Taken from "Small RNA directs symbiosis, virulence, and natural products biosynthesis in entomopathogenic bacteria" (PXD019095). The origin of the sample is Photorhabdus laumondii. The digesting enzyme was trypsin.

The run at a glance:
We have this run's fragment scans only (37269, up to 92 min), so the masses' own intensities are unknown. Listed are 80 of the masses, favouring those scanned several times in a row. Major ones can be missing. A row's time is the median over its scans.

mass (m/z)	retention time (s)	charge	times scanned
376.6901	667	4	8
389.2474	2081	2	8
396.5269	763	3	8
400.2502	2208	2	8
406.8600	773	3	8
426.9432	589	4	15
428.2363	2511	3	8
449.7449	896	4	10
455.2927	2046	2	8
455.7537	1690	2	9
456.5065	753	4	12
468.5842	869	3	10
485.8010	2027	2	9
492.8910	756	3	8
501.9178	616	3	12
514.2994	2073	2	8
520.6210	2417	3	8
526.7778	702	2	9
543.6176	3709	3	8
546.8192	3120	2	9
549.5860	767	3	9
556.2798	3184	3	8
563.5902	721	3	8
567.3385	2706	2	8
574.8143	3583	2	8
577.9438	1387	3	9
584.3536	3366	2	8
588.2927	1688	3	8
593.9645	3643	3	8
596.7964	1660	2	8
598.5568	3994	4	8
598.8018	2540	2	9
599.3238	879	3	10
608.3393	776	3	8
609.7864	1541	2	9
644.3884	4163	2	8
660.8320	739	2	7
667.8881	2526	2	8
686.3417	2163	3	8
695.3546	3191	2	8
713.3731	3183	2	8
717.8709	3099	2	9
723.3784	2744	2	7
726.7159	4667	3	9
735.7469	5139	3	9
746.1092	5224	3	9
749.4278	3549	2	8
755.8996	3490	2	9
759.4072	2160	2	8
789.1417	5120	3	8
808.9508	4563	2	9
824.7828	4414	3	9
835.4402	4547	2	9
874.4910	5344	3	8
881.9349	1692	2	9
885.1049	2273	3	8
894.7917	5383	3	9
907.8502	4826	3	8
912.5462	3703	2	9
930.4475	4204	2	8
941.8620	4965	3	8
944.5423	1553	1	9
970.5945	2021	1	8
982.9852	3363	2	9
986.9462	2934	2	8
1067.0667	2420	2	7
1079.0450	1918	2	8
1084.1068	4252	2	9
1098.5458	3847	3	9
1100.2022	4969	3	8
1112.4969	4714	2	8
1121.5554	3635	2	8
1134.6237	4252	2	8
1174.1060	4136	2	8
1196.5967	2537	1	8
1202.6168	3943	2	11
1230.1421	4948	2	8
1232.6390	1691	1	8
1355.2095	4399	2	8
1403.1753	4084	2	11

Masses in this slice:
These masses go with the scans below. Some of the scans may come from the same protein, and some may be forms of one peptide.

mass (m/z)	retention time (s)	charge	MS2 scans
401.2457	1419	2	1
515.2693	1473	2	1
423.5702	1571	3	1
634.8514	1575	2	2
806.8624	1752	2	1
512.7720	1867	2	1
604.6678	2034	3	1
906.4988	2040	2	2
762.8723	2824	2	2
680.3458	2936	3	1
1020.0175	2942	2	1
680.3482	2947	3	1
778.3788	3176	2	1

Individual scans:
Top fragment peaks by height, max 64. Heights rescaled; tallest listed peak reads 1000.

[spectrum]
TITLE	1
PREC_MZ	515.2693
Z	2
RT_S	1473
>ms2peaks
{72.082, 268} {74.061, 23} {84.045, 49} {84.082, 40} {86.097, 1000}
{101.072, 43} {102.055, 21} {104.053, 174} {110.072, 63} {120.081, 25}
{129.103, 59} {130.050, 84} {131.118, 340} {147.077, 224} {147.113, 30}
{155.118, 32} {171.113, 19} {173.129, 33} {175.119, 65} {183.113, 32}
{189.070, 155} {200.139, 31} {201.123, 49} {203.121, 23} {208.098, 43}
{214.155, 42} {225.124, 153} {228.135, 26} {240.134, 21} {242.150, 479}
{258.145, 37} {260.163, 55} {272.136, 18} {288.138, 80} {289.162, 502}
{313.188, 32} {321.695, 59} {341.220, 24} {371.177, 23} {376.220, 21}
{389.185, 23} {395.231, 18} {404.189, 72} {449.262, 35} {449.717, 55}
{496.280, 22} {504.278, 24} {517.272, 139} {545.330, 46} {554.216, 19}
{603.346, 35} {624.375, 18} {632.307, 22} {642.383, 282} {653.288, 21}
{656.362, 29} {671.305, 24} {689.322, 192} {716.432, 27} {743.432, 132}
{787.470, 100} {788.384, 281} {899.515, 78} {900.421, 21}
Best hit: LQVGDLN[Deamidated]NR, very strong, 99%
From: Outer membrane protein assembly factor BamC (bamC, A0A6L9JHH5)
Peaks accounted for:
mz,ion
72.082,V immonium
84.045,Q-NH3 immonium
86.097,L/I immonium
101.072,Q immonium
175.119,y1
200.139,QV-CO internal
214.155,a2
225.124,b2-NH3
228.135,QV internal
242.150,b2
272.136,y2-NH3
289.162,y2
341.220,b3
404.189,y3
449.717,y8-H2O++
517.272,y4
632.307,y5
671.305,y6-H2O
689.322,y6
788.384,y7

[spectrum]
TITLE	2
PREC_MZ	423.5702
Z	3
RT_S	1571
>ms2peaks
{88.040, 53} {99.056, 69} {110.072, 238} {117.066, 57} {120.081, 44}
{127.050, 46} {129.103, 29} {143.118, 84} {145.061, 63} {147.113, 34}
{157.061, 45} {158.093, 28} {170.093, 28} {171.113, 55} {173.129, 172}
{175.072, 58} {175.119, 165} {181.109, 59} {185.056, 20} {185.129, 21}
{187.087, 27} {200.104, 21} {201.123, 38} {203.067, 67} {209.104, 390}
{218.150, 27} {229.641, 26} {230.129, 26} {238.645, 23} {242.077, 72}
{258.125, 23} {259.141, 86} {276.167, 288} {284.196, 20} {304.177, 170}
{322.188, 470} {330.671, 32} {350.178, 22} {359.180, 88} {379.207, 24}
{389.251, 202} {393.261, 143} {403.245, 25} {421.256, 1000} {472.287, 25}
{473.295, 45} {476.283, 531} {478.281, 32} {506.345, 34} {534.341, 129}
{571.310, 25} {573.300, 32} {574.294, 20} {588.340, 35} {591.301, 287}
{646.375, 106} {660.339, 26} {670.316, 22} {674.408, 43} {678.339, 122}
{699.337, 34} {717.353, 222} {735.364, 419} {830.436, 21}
Best hit: HALVIGSDSITR, very strong, 99%
From: Beta-ketoacyl-[acyl-carrier-protein] synthase III (fabH, Q7N384)
Peaks accounted for:
mz,ion
88.040,D immonium
110.072,H immonium
117.066,GS-CO internal
127.050,GS-H2O internal
143.118,IG-CO internal
145.061,GS internal
158.093,y1-NH3
171.113,IG internal
173.129,SI-CO internal
175.072,SD-CO internal
175.119,y1
181.109,a2
185.056,SD-H2O internal
185.129,AL internal
201.123,SI internal
203.067,SD internal
209.104,b2
229.641,y4-H2O++
230.129,y4-NH3++
238.645,y4++
259.141,y2-NH3
276.167,y2
284.196,ALV internal
304.177,b3-H2O
322.188,b3
330.671,y6-H2O++
359.180,y7-H2O++
389.251,y3
393.261,a4
403.245,b4-H2O
421.256,b4
476.283,y4
506.345,a5
534.341,b5
573.300,y5-H2O
574.294,y5-H2O isotope
660.339,y6-H2O
678.339,y6
717.353,y7-H2O
735.364,y7
830.436,y8-H2O

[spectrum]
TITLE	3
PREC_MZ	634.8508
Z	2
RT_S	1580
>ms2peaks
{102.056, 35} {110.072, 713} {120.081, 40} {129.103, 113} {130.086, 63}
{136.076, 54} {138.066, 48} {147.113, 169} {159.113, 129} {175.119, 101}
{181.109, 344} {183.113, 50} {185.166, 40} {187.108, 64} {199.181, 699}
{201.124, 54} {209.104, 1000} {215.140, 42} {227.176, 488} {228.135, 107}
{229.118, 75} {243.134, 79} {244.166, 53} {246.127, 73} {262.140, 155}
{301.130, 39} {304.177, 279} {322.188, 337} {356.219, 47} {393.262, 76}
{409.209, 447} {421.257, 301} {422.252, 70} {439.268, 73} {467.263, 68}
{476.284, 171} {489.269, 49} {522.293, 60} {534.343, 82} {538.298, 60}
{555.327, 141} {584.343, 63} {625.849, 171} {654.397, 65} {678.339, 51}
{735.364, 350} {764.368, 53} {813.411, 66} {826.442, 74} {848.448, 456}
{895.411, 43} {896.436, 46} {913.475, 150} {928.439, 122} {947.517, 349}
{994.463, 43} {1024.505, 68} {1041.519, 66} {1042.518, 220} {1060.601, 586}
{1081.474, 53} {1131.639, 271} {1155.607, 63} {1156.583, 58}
The same neutral mass as scan 2, in a different charge state and at about the same time. Recurring here: scan 2's b2, b3, b4, b5, y1, y4, y6 and y7.
Best hit: HALVIGSDSITR, very strong, 99%
From: Beta-ketoacyl-[acyl-carrier-protein] synthase III (fabH, Q7N384)
Peaks accounted for:
mz,ion
110.072,H immonium
175.119,y1
181.109,a2
183.113,SI-H2O internal
201.124,SI internal
209.104,b2
215.140,IT internal
304.177,b3-H2O
322.188,b3
393.262,a4
421.257,b4
476.284,y4
522.293,y10-NH3++
534.343,b5
625.849,parent-H2O++
678.339,y6
735.364,y7
848.448,y8
947.517,y9
1060.601,y10
1131.639,y11

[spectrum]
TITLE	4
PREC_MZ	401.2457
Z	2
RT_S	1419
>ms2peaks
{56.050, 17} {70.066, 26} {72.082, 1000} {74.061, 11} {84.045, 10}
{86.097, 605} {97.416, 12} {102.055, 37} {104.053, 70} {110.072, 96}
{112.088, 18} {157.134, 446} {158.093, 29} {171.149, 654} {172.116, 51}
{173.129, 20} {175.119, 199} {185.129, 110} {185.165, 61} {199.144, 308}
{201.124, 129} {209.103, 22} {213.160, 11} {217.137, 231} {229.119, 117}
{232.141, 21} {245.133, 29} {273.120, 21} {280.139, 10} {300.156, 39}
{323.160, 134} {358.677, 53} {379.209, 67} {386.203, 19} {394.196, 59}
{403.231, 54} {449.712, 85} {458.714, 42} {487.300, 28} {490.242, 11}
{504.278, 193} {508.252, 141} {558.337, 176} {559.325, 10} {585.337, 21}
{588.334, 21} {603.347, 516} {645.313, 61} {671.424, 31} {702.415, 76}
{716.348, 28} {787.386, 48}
Best hit: VVVTLDR, very strong, 99%
From: Beta-ketoacyl-[acyl-carrier-protein] synthase III (fabH, Q7N384)
Peaks accounted for:
mz,ion
72.082,V immonium
74.061,T immonium
86.097,L/I immonium
112.088,R-NH3 immonium
158.093,y1-NH3
171.149,a2
173.129,VT-CO internal
175.119,y1
199.144,b2
201.124,VT internal
229.119,LD internal
273.120,y2-NH3
386.203,y3-NH3
403.231,y3
504.278,y4
585.337,y5-H2O
603.347,y5
702.415,y6
Probable second peptide in the scan: AIVEAAHEFGR/3 at m/z 400.54, with b2 185.129, y2 232.141, y3 379.209, y4 508.252, y5 645.313, y6 716.348, y7 787.386

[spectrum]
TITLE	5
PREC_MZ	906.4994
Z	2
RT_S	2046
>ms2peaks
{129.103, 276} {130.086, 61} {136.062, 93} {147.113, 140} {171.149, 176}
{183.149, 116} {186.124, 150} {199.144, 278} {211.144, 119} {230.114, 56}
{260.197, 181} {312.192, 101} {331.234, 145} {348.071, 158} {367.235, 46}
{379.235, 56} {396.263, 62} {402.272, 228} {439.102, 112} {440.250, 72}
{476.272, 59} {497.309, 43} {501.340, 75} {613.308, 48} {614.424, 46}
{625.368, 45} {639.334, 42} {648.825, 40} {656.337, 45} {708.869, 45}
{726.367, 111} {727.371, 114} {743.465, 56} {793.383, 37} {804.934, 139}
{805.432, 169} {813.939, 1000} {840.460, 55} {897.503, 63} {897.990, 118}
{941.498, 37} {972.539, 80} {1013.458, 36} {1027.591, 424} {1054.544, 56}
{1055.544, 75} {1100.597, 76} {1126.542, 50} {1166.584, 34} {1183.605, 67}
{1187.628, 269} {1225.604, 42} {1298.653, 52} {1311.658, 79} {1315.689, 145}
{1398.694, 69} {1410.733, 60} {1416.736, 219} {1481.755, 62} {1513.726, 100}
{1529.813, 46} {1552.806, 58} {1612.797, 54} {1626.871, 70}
Best hit: GKPLTQSQNDELVAALK, very strong, 99%
From: Outer membrane protein assembly factor BamC (bamC, A0A6L9JHH5)
Peaks accounted for:
mz,ion
129.103,y1-H2O
130.086,y1-NH3
147.113,y1
183.149,PL-CO internal
186.124,b2
211.144,PL internal
230.114,TQ internal
260.197,y2
312.192,PLT internal
331.234,y3
379.235,b4-NH3
396.263,b4
402.272,y4
440.250,PLTQ internal
497.309,b5
501.340,y5
614.424,y6
625.368,b6
656.337,b12++
708.869,y13++
743.465,y7
804.934,y15-H2O++
805.432,y15-NH3++
813.939,y15++
840.460,b8
897.990,parent-NH3++
972.539,y9
1100.597,y10
1187.628,y11
1298.653,y12-NH3
1311.658,b12
1315.689,y12
1410.733,b13
1416.736,y13
1481.755,b14
1529.813,y14
1552.806,b15
1626.871,y15

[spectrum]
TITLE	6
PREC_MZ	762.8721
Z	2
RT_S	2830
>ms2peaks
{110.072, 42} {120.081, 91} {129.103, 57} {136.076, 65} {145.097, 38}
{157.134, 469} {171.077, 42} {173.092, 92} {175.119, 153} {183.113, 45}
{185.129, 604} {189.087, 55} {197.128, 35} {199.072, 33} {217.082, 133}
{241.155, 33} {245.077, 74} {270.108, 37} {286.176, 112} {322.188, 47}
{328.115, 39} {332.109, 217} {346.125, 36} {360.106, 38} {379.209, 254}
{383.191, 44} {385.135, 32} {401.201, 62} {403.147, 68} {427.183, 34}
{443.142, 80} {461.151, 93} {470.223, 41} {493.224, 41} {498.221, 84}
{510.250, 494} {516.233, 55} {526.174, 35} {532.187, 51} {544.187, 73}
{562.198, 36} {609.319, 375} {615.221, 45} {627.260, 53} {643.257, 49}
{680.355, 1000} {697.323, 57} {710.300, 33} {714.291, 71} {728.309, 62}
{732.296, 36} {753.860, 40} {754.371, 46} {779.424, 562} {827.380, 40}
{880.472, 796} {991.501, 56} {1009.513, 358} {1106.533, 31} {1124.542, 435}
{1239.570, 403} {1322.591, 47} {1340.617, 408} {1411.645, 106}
Best hit: LATDDETVAVMGFR, very strong, 99%
From: Beta-ketoacyl-[acyl-carrier-protein] synthase III (fabH, Q7N384)
Peaks accounted for:
mz,ion
120.081,F immonium
145.097,AT-CO internal
157.134,a2
173.092,AT internal
175.119,y1
185.129,b2
189.087,TD-CO internal
199.072,TD-H2O internal
217.082,TD internal
245.077,DE internal
286.176,b3
322.188,y2
328.115,DET-H2O internal
332.109,TDD internal
346.125,DET internal
360.106,DDE internal
379.209,y3
383.191,b4-H2O
401.201,b4
403.147,ATDD internal
461.151,TDDE internal
493.224,y4-NH3
498.221,b5-H2O
510.250,y4
516.233,b5
609.319,y5
627.260,b6-H2O
680.355,y6
697.323,y13-H2O++
728.309,b7-H2O
753.860,parent-H2O++
754.371,parent-H2O++ isotope
779.424,y7
827.380,b8-H2O
880.472,y8
991.501,y9-H2O
1009.513,y9
1106.533,y10-H2O
1124.542,y10
1239.570,y11
1340.617,y12
1411.645,y13

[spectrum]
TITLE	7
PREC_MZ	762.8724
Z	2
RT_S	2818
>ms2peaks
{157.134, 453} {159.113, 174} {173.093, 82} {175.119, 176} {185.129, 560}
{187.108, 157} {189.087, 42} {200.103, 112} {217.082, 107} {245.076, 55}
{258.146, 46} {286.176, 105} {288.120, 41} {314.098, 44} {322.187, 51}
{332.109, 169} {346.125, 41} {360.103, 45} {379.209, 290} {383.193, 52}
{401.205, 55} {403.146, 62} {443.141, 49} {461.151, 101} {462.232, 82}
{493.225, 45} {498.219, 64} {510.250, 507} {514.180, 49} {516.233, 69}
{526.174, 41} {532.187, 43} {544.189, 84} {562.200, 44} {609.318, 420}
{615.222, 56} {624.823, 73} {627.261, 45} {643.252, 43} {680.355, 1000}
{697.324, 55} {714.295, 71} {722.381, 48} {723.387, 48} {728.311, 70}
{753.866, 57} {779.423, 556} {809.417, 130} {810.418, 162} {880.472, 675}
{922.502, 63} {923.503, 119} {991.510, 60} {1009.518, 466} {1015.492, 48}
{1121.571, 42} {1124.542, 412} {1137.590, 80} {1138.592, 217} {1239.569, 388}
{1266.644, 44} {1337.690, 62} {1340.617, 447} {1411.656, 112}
The same precursor as scan 6 and at about the same time. The peaks in common include that scan's y6, y7, y8, y9, y10, y11, y12 and y13.
Best hit: LATDDETVAVMGFR, very strong, 99%
From: Beta-ketoacyl-[acyl-carrier-protein] synthase III (fabH, Q7N384)
Peaks accounted for:
mz,ion
157.134,a2
173.093,AT internal
175.119,y1
185.129,b2
189.087,TD-CO internal
217.082,TD internal
245.076,DE internal
286.176,b3
288.120,ATD internal
314.098,TDD-H2O internal
322.187,y2
332.109,TDD internal
346.125,DET internal
360.103,DDE internal
379.209,y3
383.193,b4-H2O
401.205,b4
403.146,ATDD internal
461.151,TDDE internal
493.225,y4-NH3
498.219,b5-H2O
510.250,y4
516.233,b5
609.318,y5
627.261,b6-H2O
680.355,y6
697.324,y13-H2O++
728.311,b7-H2O
753.866,parent-H2O++
779.423,y7
880.472,y8
991.510,y9-H2O
1009.518,y9
1015.492,b10
1124.542,y10
1239.569,y11
1340.617,y12
1411.656,y13

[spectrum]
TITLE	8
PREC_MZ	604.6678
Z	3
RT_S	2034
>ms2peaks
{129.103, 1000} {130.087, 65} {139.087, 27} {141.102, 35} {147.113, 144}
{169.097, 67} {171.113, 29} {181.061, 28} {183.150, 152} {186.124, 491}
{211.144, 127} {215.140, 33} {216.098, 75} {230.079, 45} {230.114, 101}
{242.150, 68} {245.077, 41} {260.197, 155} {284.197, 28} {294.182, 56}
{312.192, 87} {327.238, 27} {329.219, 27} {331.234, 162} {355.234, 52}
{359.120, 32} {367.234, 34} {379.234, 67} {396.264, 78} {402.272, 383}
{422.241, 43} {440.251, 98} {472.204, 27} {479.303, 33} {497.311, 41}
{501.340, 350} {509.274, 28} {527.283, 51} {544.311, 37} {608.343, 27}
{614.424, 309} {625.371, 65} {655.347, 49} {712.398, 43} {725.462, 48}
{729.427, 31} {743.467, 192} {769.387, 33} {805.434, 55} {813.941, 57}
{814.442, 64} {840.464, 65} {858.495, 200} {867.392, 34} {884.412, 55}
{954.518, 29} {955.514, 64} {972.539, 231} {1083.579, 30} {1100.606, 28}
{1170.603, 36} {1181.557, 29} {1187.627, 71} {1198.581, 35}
Same neutral mass as scan 5, in a different charge state and at about the same time. Recurring here: scan 5's y4, y5, y6, y7, y9, y10, y11 and y15++.
Best hit: GKPLTQSQNDELVAALK, very strong, 99%
From: Outer membrane protein assembly factor BamC (bamC, A0A6L9JHH5)
Peaks accounted for:
mz,ion
129.103,y1-H2O
130.087,y1-NH3
147.113,y1
169.097,b2-NH3
171.113,VA internal
183.150,PL-CO internal
186.124,b2
211.144,PL internal
215.140,LT internal
216.098,QS internal
230.079,ND internal
230.114,TQ internal
242.150,VAA internal
245.077,DE internal
260.197,y2
284.197,LVA internal
294.182,PLT-H2O internal
312.192,PLT internal
331.234,y3
355.234,LVAA internal
359.120,NDE internal
379.234,b4-NH3
396.264,b4
402.272,y4
440.251,PLTQ internal
472.204,NDEL internal
479.303,b5-H2O
497.311,b5
501.340,y5
527.283,PLTQS internal
608.343,b6-NH3
614.424,y6
625.371,b6
655.347,PLTQSQ internal
712.398,b7
725.462,y7-H2O
743.467,y7
805.434,y15-NH3++
813.941,y15++
814.442,y15++ isotope
840.464,b8
858.495,y8
955.514,y9-NH3
972.539,y9
1083.579,y10-NH3
1100.606,y10
1170.603,y11-NH3
1187.627,y11
1198.581,b11

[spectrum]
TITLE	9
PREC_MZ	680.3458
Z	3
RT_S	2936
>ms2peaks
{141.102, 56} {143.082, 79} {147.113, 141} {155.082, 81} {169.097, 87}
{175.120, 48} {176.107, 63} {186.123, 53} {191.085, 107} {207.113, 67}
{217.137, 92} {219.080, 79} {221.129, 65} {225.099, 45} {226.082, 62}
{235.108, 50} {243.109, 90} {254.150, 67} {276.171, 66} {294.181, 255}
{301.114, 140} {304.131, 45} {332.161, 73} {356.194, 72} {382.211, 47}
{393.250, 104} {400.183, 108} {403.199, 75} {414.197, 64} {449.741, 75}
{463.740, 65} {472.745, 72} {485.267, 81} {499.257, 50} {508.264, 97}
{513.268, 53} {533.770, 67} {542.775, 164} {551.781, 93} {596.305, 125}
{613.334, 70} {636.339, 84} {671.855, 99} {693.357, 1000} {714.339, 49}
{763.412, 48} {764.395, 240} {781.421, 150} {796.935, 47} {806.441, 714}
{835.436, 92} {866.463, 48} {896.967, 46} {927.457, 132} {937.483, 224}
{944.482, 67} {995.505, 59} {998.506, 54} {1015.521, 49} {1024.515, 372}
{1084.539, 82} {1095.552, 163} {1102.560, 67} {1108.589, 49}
Best hit: QNLKEPAYASMIGNEVFK, very strong, 99%
From: Beta-ketoacyl-[acyl-carrier-protein] synthase III (fabH, Q7N384)
Peaks accounted for:
mz,ion
141.102,PA-CO internal
147.113,y1
169.097,PA internal
191.085,SM-CO internal
207.113,AY-CO internal
219.080,SM internal
225.099,b2-H2O
226.082,b2-NH3
235.108,AY internal
243.109,b2
276.171,y2-H2O
294.181,y2
301.114,GNE internal
332.161,PAY internal
356.194,b3
382.211,b7-H2O++
393.250,y3
400.183,GNEV internal
403.199,PAYA internal
414.197,IGNE internal
463.740,b8-H2O++
472.745,b8++
485.267,NLKE internal
499.257,b9-H2O++
508.264,b9++
542.775,b10-H2O++
551.781,b10++
596.305,b5-NH3
613.334,b5
636.339,y5
693.357,y6
763.412,b7-H2O
764.395,b7-NH3
781.421,b7
806.441,y7
927.457,b8-NH3
937.483,y8
944.482,b8
1015.521,b9
1024.515,y9
1084.539,b10-H2O
1095.552,y10
1102.560,b10

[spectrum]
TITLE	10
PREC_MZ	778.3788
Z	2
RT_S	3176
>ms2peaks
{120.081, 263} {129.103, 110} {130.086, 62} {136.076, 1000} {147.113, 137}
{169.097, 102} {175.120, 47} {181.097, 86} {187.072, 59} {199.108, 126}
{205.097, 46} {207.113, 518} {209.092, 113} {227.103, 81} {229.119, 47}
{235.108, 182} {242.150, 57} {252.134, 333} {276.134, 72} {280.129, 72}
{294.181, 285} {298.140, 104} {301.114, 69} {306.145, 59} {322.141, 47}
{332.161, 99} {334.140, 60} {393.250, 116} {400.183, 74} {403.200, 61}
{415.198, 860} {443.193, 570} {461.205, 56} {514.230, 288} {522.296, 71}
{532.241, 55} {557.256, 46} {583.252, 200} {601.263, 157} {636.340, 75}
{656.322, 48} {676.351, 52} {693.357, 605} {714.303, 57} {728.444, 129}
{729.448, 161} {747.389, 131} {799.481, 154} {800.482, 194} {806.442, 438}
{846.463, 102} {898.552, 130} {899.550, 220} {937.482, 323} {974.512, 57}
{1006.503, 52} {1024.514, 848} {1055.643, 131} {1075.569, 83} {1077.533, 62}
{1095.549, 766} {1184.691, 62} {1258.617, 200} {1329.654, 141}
Against scan 9, this peptide measures about 483.27 Da lighter. Shared peaks include scan 9's y2, y3, y5, y6, y7, y8, y9 and y10. Moved by the same mass: that scan's b7 to 298.140 (b3 here), b8 to 461.205 (b4 here), b9 to 532.241 (b5 here).
Best hit: EPAYASMIGNEVFK, very strong, 99%
From: Beta-ketoacyl-[acyl-carrier-protein] synthase III (fabH, Q7N384)
Peaks accounted for:
mz,ion
120.081,F immonium
129.103,y1-H2O
130.086,y1-NH3
136.076,Y immonium
147.113,y1
169.097,PA internal
199.108,a2
207.113,AY-CO internal
209.092,b2-H2O
227.103,b2
229.119,EV internal
235.108,AY internal
280.129,b3-H2O
294.181,y2
298.140,b3
301.114,GNE internal
306.145,AYA internal
322.141,YAS internal
332.161,PAY internal
393.250,y3
400.183,GNEV internal
403.200,PAYA internal
443.193,b4-H2O
461.205,b4
514.230,b5-H2O
522.296,y4
532.241,b5
601.263,b6-H2O
636.340,y5
656.322,y12-H2O++
693.357,y6
806.442,y7
937.482,y8
1006.503,y9-H2O
1024.514,y9
1077.533,y10-H2O
1095.549,y10
1258.617,y11
1329.654,y12
Probable second peptide in the scan: AAVEEGVVAGGGVALVR/2 at m/z 777.44, with y1 175.120, b3 242.150, b6 557.256, y8 728.444, y9 799.481, y10 898.552

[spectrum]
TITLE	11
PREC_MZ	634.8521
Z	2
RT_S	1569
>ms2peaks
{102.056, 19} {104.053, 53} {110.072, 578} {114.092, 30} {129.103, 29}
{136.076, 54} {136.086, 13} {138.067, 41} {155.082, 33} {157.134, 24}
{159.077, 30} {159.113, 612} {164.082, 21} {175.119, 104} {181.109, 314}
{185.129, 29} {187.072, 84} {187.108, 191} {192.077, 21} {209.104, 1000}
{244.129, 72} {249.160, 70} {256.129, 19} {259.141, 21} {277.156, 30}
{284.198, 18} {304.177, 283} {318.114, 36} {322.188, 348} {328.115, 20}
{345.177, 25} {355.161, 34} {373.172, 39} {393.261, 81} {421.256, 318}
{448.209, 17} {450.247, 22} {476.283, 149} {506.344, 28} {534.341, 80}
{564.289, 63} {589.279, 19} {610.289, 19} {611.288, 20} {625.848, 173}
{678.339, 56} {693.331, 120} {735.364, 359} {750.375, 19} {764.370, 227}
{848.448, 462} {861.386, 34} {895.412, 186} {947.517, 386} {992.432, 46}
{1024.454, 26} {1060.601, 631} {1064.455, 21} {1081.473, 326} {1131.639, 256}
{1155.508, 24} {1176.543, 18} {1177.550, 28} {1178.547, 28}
The same neutral mass as scan 2, at another charge and at about the same time. Recurring here: scan 2's b2, b3, b4, b5, y1, y4, y6 and y7.
Best hit: HALVIGSDSITR, very strong, 99%
From: Beta-ketoacyl-[acyl-carrier-protein] synthase III (fabH, Q7N384)
Peaks accounted for:
mz,ion
110.072,H immonium
157.134,AL-CO internal
175.119,y1
181.109,a2
185.129,AL internal
209.104,b2
259.141,y2-NH3
284.198,ALV internal
304.177,b3-H2O
322.188,b3
393.261,a4
421.256,b4
476.283,y4
506.344,a5
534.341,b5
625.848,parent-H2O++
678.339,y6
735.364,y7
848.448,y8
947.517,y9
1060.601,y10
1131.639,y11
Probable second peptide in the scan: SVGEMAENQFR/2 at m/z 634.29, with b2 187.108, b3 244.129, b4 373.172, y3 450.247, y4 564.289, y5 693.331, y6 764.370, y7 895.412, y8 1024.454, y9 1081.473

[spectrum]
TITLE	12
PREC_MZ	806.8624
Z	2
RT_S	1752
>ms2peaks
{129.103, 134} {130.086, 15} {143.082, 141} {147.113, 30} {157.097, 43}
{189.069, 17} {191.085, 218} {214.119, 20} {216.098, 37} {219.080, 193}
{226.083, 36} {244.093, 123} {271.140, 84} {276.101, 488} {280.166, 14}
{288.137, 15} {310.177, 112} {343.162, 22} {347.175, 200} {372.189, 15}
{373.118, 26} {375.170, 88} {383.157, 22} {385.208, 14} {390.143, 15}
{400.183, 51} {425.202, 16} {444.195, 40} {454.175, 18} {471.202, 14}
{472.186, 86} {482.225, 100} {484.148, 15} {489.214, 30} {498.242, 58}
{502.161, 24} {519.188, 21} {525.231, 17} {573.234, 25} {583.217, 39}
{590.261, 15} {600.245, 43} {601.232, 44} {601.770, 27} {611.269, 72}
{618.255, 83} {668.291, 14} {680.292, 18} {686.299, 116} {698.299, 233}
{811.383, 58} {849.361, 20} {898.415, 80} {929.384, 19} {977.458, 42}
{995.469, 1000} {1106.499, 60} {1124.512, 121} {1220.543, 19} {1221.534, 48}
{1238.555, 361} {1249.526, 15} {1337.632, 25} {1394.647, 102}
Best hit: SMGVNEPSISEGDYK, very strong, 99%
From: Outer membrane protein assembly factor BamC (bamC, A0A6L9JHH5)
Peaks accounted for:
mz,ion
129.103,y1-H2O
130.086,y1-NH3
147.113,y1
157.097,GV internal
189.069,MG internal
191.085,a2
214.119,VN internal
216.098,NE-CO internal
219.080,b2
226.083,NE-H2O internal
244.093,NE internal
271.140,GVN internal
276.101,b3
288.137,MGV internal
310.177,y2
343.162,VNE internal
347.175,a4
375.170,b4
385.208,PSIS internal
400.183,GVNE internal
425.202,y3
471.202,b5-H2O
472.186,b5-NH3
482.225,y4
489.214,b5
498.242,y9++
590.261,a6
600.245,b6-H2O
601.232,b6-NH3
611.269,y5
618.255,b6
680.292,y6-H2O
698.299,y6
811.383,y7
898.415,y8
977.458,y9-H2O
995.469,y9
1106.499,y10-H2O
1124.512,y10
1220.543,y11-H2O
1221.534,y11-NH3
1238.555,y11
1337.632,y12
1394.647,y13

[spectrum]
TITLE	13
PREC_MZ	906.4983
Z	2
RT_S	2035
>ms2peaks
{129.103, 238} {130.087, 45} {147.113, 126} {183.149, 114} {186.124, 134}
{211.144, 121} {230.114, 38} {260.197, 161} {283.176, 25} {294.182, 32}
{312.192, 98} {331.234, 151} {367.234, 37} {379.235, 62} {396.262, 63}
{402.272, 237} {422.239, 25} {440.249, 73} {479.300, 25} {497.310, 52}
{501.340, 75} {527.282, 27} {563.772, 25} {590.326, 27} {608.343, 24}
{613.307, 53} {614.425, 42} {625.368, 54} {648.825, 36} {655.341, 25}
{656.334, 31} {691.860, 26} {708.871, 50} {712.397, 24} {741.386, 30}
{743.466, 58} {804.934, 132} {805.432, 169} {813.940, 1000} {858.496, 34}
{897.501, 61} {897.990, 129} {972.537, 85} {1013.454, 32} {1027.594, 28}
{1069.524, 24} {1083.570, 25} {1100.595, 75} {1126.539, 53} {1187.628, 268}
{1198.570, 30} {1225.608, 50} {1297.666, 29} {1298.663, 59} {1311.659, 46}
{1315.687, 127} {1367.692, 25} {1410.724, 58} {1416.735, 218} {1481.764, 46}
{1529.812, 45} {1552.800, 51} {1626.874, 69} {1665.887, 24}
Same neutral mass as scan 8, at another charge and at about the same time. Recurring here: scan 8's y5, y6, y7, y8, y9, y10, y11 and y15++.
Best hit: GKPLTQSQNDELVAALK, very strong, 99%
From: Outer membrane protein assembly factor BamC (bamC, A0A6L9JHH5)
Peaks accounted for:
mz,ion
129.103,y1-H2O
130.087,y1-NH3
147.113,y1
183.149,PL-CO internal
186.124,b2
211.144,PL internal
230.114,TQ internal
260.197,y2
283.176,b3
294.182,PLT-H2O internal
312.192,PLT internal
331.234,y3
379.235,b4-NH3
396.262,b4
402.272,y4
440.249,PLTQ internal
479.300,b5-H2O
497.310,b5
501.340,y5
527.282,PLTQS internal
608.343,b6-NH3
614.425,y6
625.368,b6
655.341,PLTQSQ internal
656.334,b12++
708.871,y13++
712.397,b7
741.386,b14++
743.466,y7
804.934,y15-H2O++
805.432,y15-NH3++
813.940,y15++
858.496,y8
897.990,parent-NH3++
972.537,y9
1069.524,b10
1083.570,y10-NH3
1100.595,y10
1187.628,y11
1198.570,b11
1297.666,y12-H2O
1298.663,y12-NH3
1311.659,b12
1315.687,y12
1410.724,b13
1416.735,y13
1481.764,b14
1529.812,y14
1552.800,b15
1626.874,y15
1665.887,b16

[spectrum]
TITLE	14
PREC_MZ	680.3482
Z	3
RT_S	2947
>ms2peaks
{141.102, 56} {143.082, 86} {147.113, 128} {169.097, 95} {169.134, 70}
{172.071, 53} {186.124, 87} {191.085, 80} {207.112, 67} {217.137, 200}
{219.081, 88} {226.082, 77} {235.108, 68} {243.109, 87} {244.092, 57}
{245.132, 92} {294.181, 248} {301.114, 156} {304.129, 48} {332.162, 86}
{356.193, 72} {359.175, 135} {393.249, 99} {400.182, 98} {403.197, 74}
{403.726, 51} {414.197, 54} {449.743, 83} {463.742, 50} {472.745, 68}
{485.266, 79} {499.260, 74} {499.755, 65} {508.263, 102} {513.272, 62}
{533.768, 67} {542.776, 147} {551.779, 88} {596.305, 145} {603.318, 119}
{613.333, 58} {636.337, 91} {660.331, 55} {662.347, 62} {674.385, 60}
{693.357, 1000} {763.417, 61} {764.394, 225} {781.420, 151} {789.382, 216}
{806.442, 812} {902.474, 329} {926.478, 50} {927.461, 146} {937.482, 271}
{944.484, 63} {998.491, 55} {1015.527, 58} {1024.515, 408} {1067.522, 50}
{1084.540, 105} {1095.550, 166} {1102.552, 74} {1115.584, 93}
Same precursor as scan 9 and at about the same time. The peaks in common include scan 9's y2, y3, y5, y6, y7, y8, y9 and y10.
Best hit: QNLKEPAYASMIGNEVFK, very strong, 99%
From: Beta-ketoacyl-[acyl-carrier-protein] synthase III (fabH, Q7N384)
Peaks accounted for:
mz,ion
141.102,PA-CO internal
147.113,y1
169.097,PA internal
172.071,GN internal
191.085,SM-CO internal
207.112,AY-CO internal
217.137,MI-CO internal
219.081,SM internal
226.082,b2-NH3
235.108,AY internal
243.109,b2
244.092,NE internal
245.132,MI internal
294.181,y2
301.114,GNE internal
332.162,PAY internal
356.193,b3
393.249,y3
400.182,GNEV internal
403.197,PAYA internal
403.726,y7++
414.197,IGNE internal
463.742,b8-H2O++
472.745,b8++
485.266,NLKE internal
499.260,b9-H2O++
499.755,b9-NH3++
508.263,b9++
542.776,b10-H2O++
551.779,b10++
596.305,b5-NH3
613.333,b5
636.337,y5
693.357,y6
763.417,b7-H2O
764.394,b7-NH3
781.420,b7
806.442,y7
926.478,b8-H2O
927.461,b8-NH3
937.482,y8
944.484,b8
998.491,b9-NH3
1015.527,b9
1024.515,y9
1084.540,b10-H2O
1095.550,y10
1102.552,b10

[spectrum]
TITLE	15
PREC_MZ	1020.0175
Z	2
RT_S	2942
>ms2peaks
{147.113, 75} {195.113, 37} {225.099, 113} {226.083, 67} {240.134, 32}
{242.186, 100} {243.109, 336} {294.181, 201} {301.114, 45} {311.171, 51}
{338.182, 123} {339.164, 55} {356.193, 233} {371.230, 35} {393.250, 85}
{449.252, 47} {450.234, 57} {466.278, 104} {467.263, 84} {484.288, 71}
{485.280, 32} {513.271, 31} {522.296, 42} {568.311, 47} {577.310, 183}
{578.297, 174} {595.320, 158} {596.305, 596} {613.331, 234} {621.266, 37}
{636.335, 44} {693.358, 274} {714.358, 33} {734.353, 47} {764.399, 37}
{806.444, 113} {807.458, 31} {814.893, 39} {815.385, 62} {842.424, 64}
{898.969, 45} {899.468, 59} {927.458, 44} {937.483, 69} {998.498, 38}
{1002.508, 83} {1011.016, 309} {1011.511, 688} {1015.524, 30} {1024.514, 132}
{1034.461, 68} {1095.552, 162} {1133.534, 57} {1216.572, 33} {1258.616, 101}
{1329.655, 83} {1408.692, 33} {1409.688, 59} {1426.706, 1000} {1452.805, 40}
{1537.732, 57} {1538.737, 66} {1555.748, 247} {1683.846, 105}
Same neutral mass as scan 14, in a different charge state and at about the same time. Recurring here: that scan's y2, y3, y5, y6, y7, y8, y9 and y10.
Best hit: QNLKEPAYASMIGNEVFK, very strong, 99%
From: Beta-ketoacyl-[acyl-carrier-protein] synthase III (fabH, Q7N384)
Peaks accounted for:
mz,ion
147.113,y1
225.099,b2-H2O
226.083,b2-NH3
242.186,LK internal
243.109,b2
294.181,y2
301.114,GNE internal
338.182,b3-H2O
339.164,b3-NH3
356.193,b3
371.230,LKE internal
393.250,y3
466.278,b4-H2O
467.263,b4-NH3
484.288,b4
522.296,y4
595.320,b5-H2O
596.305,b5-NH3
613.331,b5
621.266,PAYASM internal
636.335,y5
693.358,y6
764.399,b7-NH3
806.444,y7
807.458,y7 isotope
814.893,b15-H2O++
815.385,b15-NH3++
842.424,y15++
898.969,y16++
899.468,y16++ isotope
927.458,b8-NH3
937.483,y8
998.498,b9-NH3
1011.016,parent-H2O++
1011.511,parent-NH3++
1015.524,b9
1024.514,y9
1095.552,y10
1216.572,b11-NH3
1258.616,y11
1329.655,y12
1408.692,y13-H2O
1409.688,y13-NH3
1426.706,y13
1537.732,y14-H2O
1538.737,y14-H2O isotope
1555.748,y14
1683.846,y15

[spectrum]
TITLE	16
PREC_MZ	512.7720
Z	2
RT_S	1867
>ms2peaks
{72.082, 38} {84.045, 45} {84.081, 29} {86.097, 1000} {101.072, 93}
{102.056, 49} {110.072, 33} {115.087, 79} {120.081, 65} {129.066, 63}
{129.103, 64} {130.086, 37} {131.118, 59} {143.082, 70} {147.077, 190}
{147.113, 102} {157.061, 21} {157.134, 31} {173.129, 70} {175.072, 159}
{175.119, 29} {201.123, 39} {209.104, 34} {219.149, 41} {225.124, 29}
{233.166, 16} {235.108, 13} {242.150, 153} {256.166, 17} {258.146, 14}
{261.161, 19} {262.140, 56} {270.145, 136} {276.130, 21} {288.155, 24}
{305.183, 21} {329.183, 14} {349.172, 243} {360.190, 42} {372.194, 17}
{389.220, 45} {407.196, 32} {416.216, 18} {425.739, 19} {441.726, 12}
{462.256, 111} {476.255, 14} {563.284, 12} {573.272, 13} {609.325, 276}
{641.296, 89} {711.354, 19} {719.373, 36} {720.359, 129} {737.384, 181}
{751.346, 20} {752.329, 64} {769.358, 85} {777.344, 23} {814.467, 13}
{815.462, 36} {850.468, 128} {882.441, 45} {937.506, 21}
Best hit: SSLQFISDK, very strong, 99%
From: Outer membrane protein assembly factor BamC (bamC, A0A6L9JHH5)
Peaks accounted for:
mz,ion
84.045,Q-NH3 immonium
84.081,K-NH3 immonium
86.097,L/I immonium
101.072,Q immonium
120.081,F immonium
129.103,y1-H2O
130.086,y1-NH3
147.077,a2
147.113,y1
157.061,b2-H2O
173.129,SL-CO internal
175.072,b2
201.123,SL internal
233.166,FI-CO internal
242.150,LQ internal
261.161,FI internal
262.140,y2
270.145,b3-H2O
276.130,QF internal
288.155,b3
329.183,SLQ internal
349.172,y3
360.190,y6-H2O++
389.220,LQF internal
416.216,b4
425.739,y7++
462.256,y4
476.255,SLQF internal
563.284,b5
609.325,y5
719.373,y6-H2O
720.359,y6-NH3
737.384,y6
850.468,y7
937.506,y8
Probable second peptide in the scan: AAIQSFMEK/2 at m/z 512.76, with b2 143.082, b3 256.166, y3 407.196, y5 641.296, y6 769.358, y7 882.441

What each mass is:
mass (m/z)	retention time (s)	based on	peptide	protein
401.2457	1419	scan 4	VVVTLDR	fabH
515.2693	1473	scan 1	LQVGDLN[Deamidated]NR	bamC
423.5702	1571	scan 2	HALVIGSDSITR	fabH
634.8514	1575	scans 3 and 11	HALVIGSDSITR	fabH
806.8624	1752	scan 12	SMGVNEPSISEGDYK	bamC
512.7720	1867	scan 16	SSLQFISDK	bamC
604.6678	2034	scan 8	GKPLTQSQNDELVAALK	bamC
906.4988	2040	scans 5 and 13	GKPLTQSQNDELVAALK	bamC
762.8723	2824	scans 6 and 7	LATDDETVAVMGFR	fabH
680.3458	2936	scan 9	QNLKEPAYASMIGNEVFK	fabH
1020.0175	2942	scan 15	QNLKEPAYASMIGNEVFK	fabH
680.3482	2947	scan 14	QNLKEPAYASMIGNEVFK	fabH
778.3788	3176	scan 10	EPAYASMIGNEVFK	fabH

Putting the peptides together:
- Scans 1, 5, 8, 12, 13 and 16: 4 peptides of Outer membrane protein assembly factor BamC (bamC, A0A6L9JHH5). These scans cover residues 291-340 of its 349 residues.
- Scans 2, 3, 4, 6, 7, 9, 10, 11, 14 and 15: 5 peptides of Beta-ketoacyl-[acyl-carrier-protein] synthase III (fabH, Q7N384). These scans cover residues 44-57, 133-144, 197-214 and 265-271 of its 317 residues.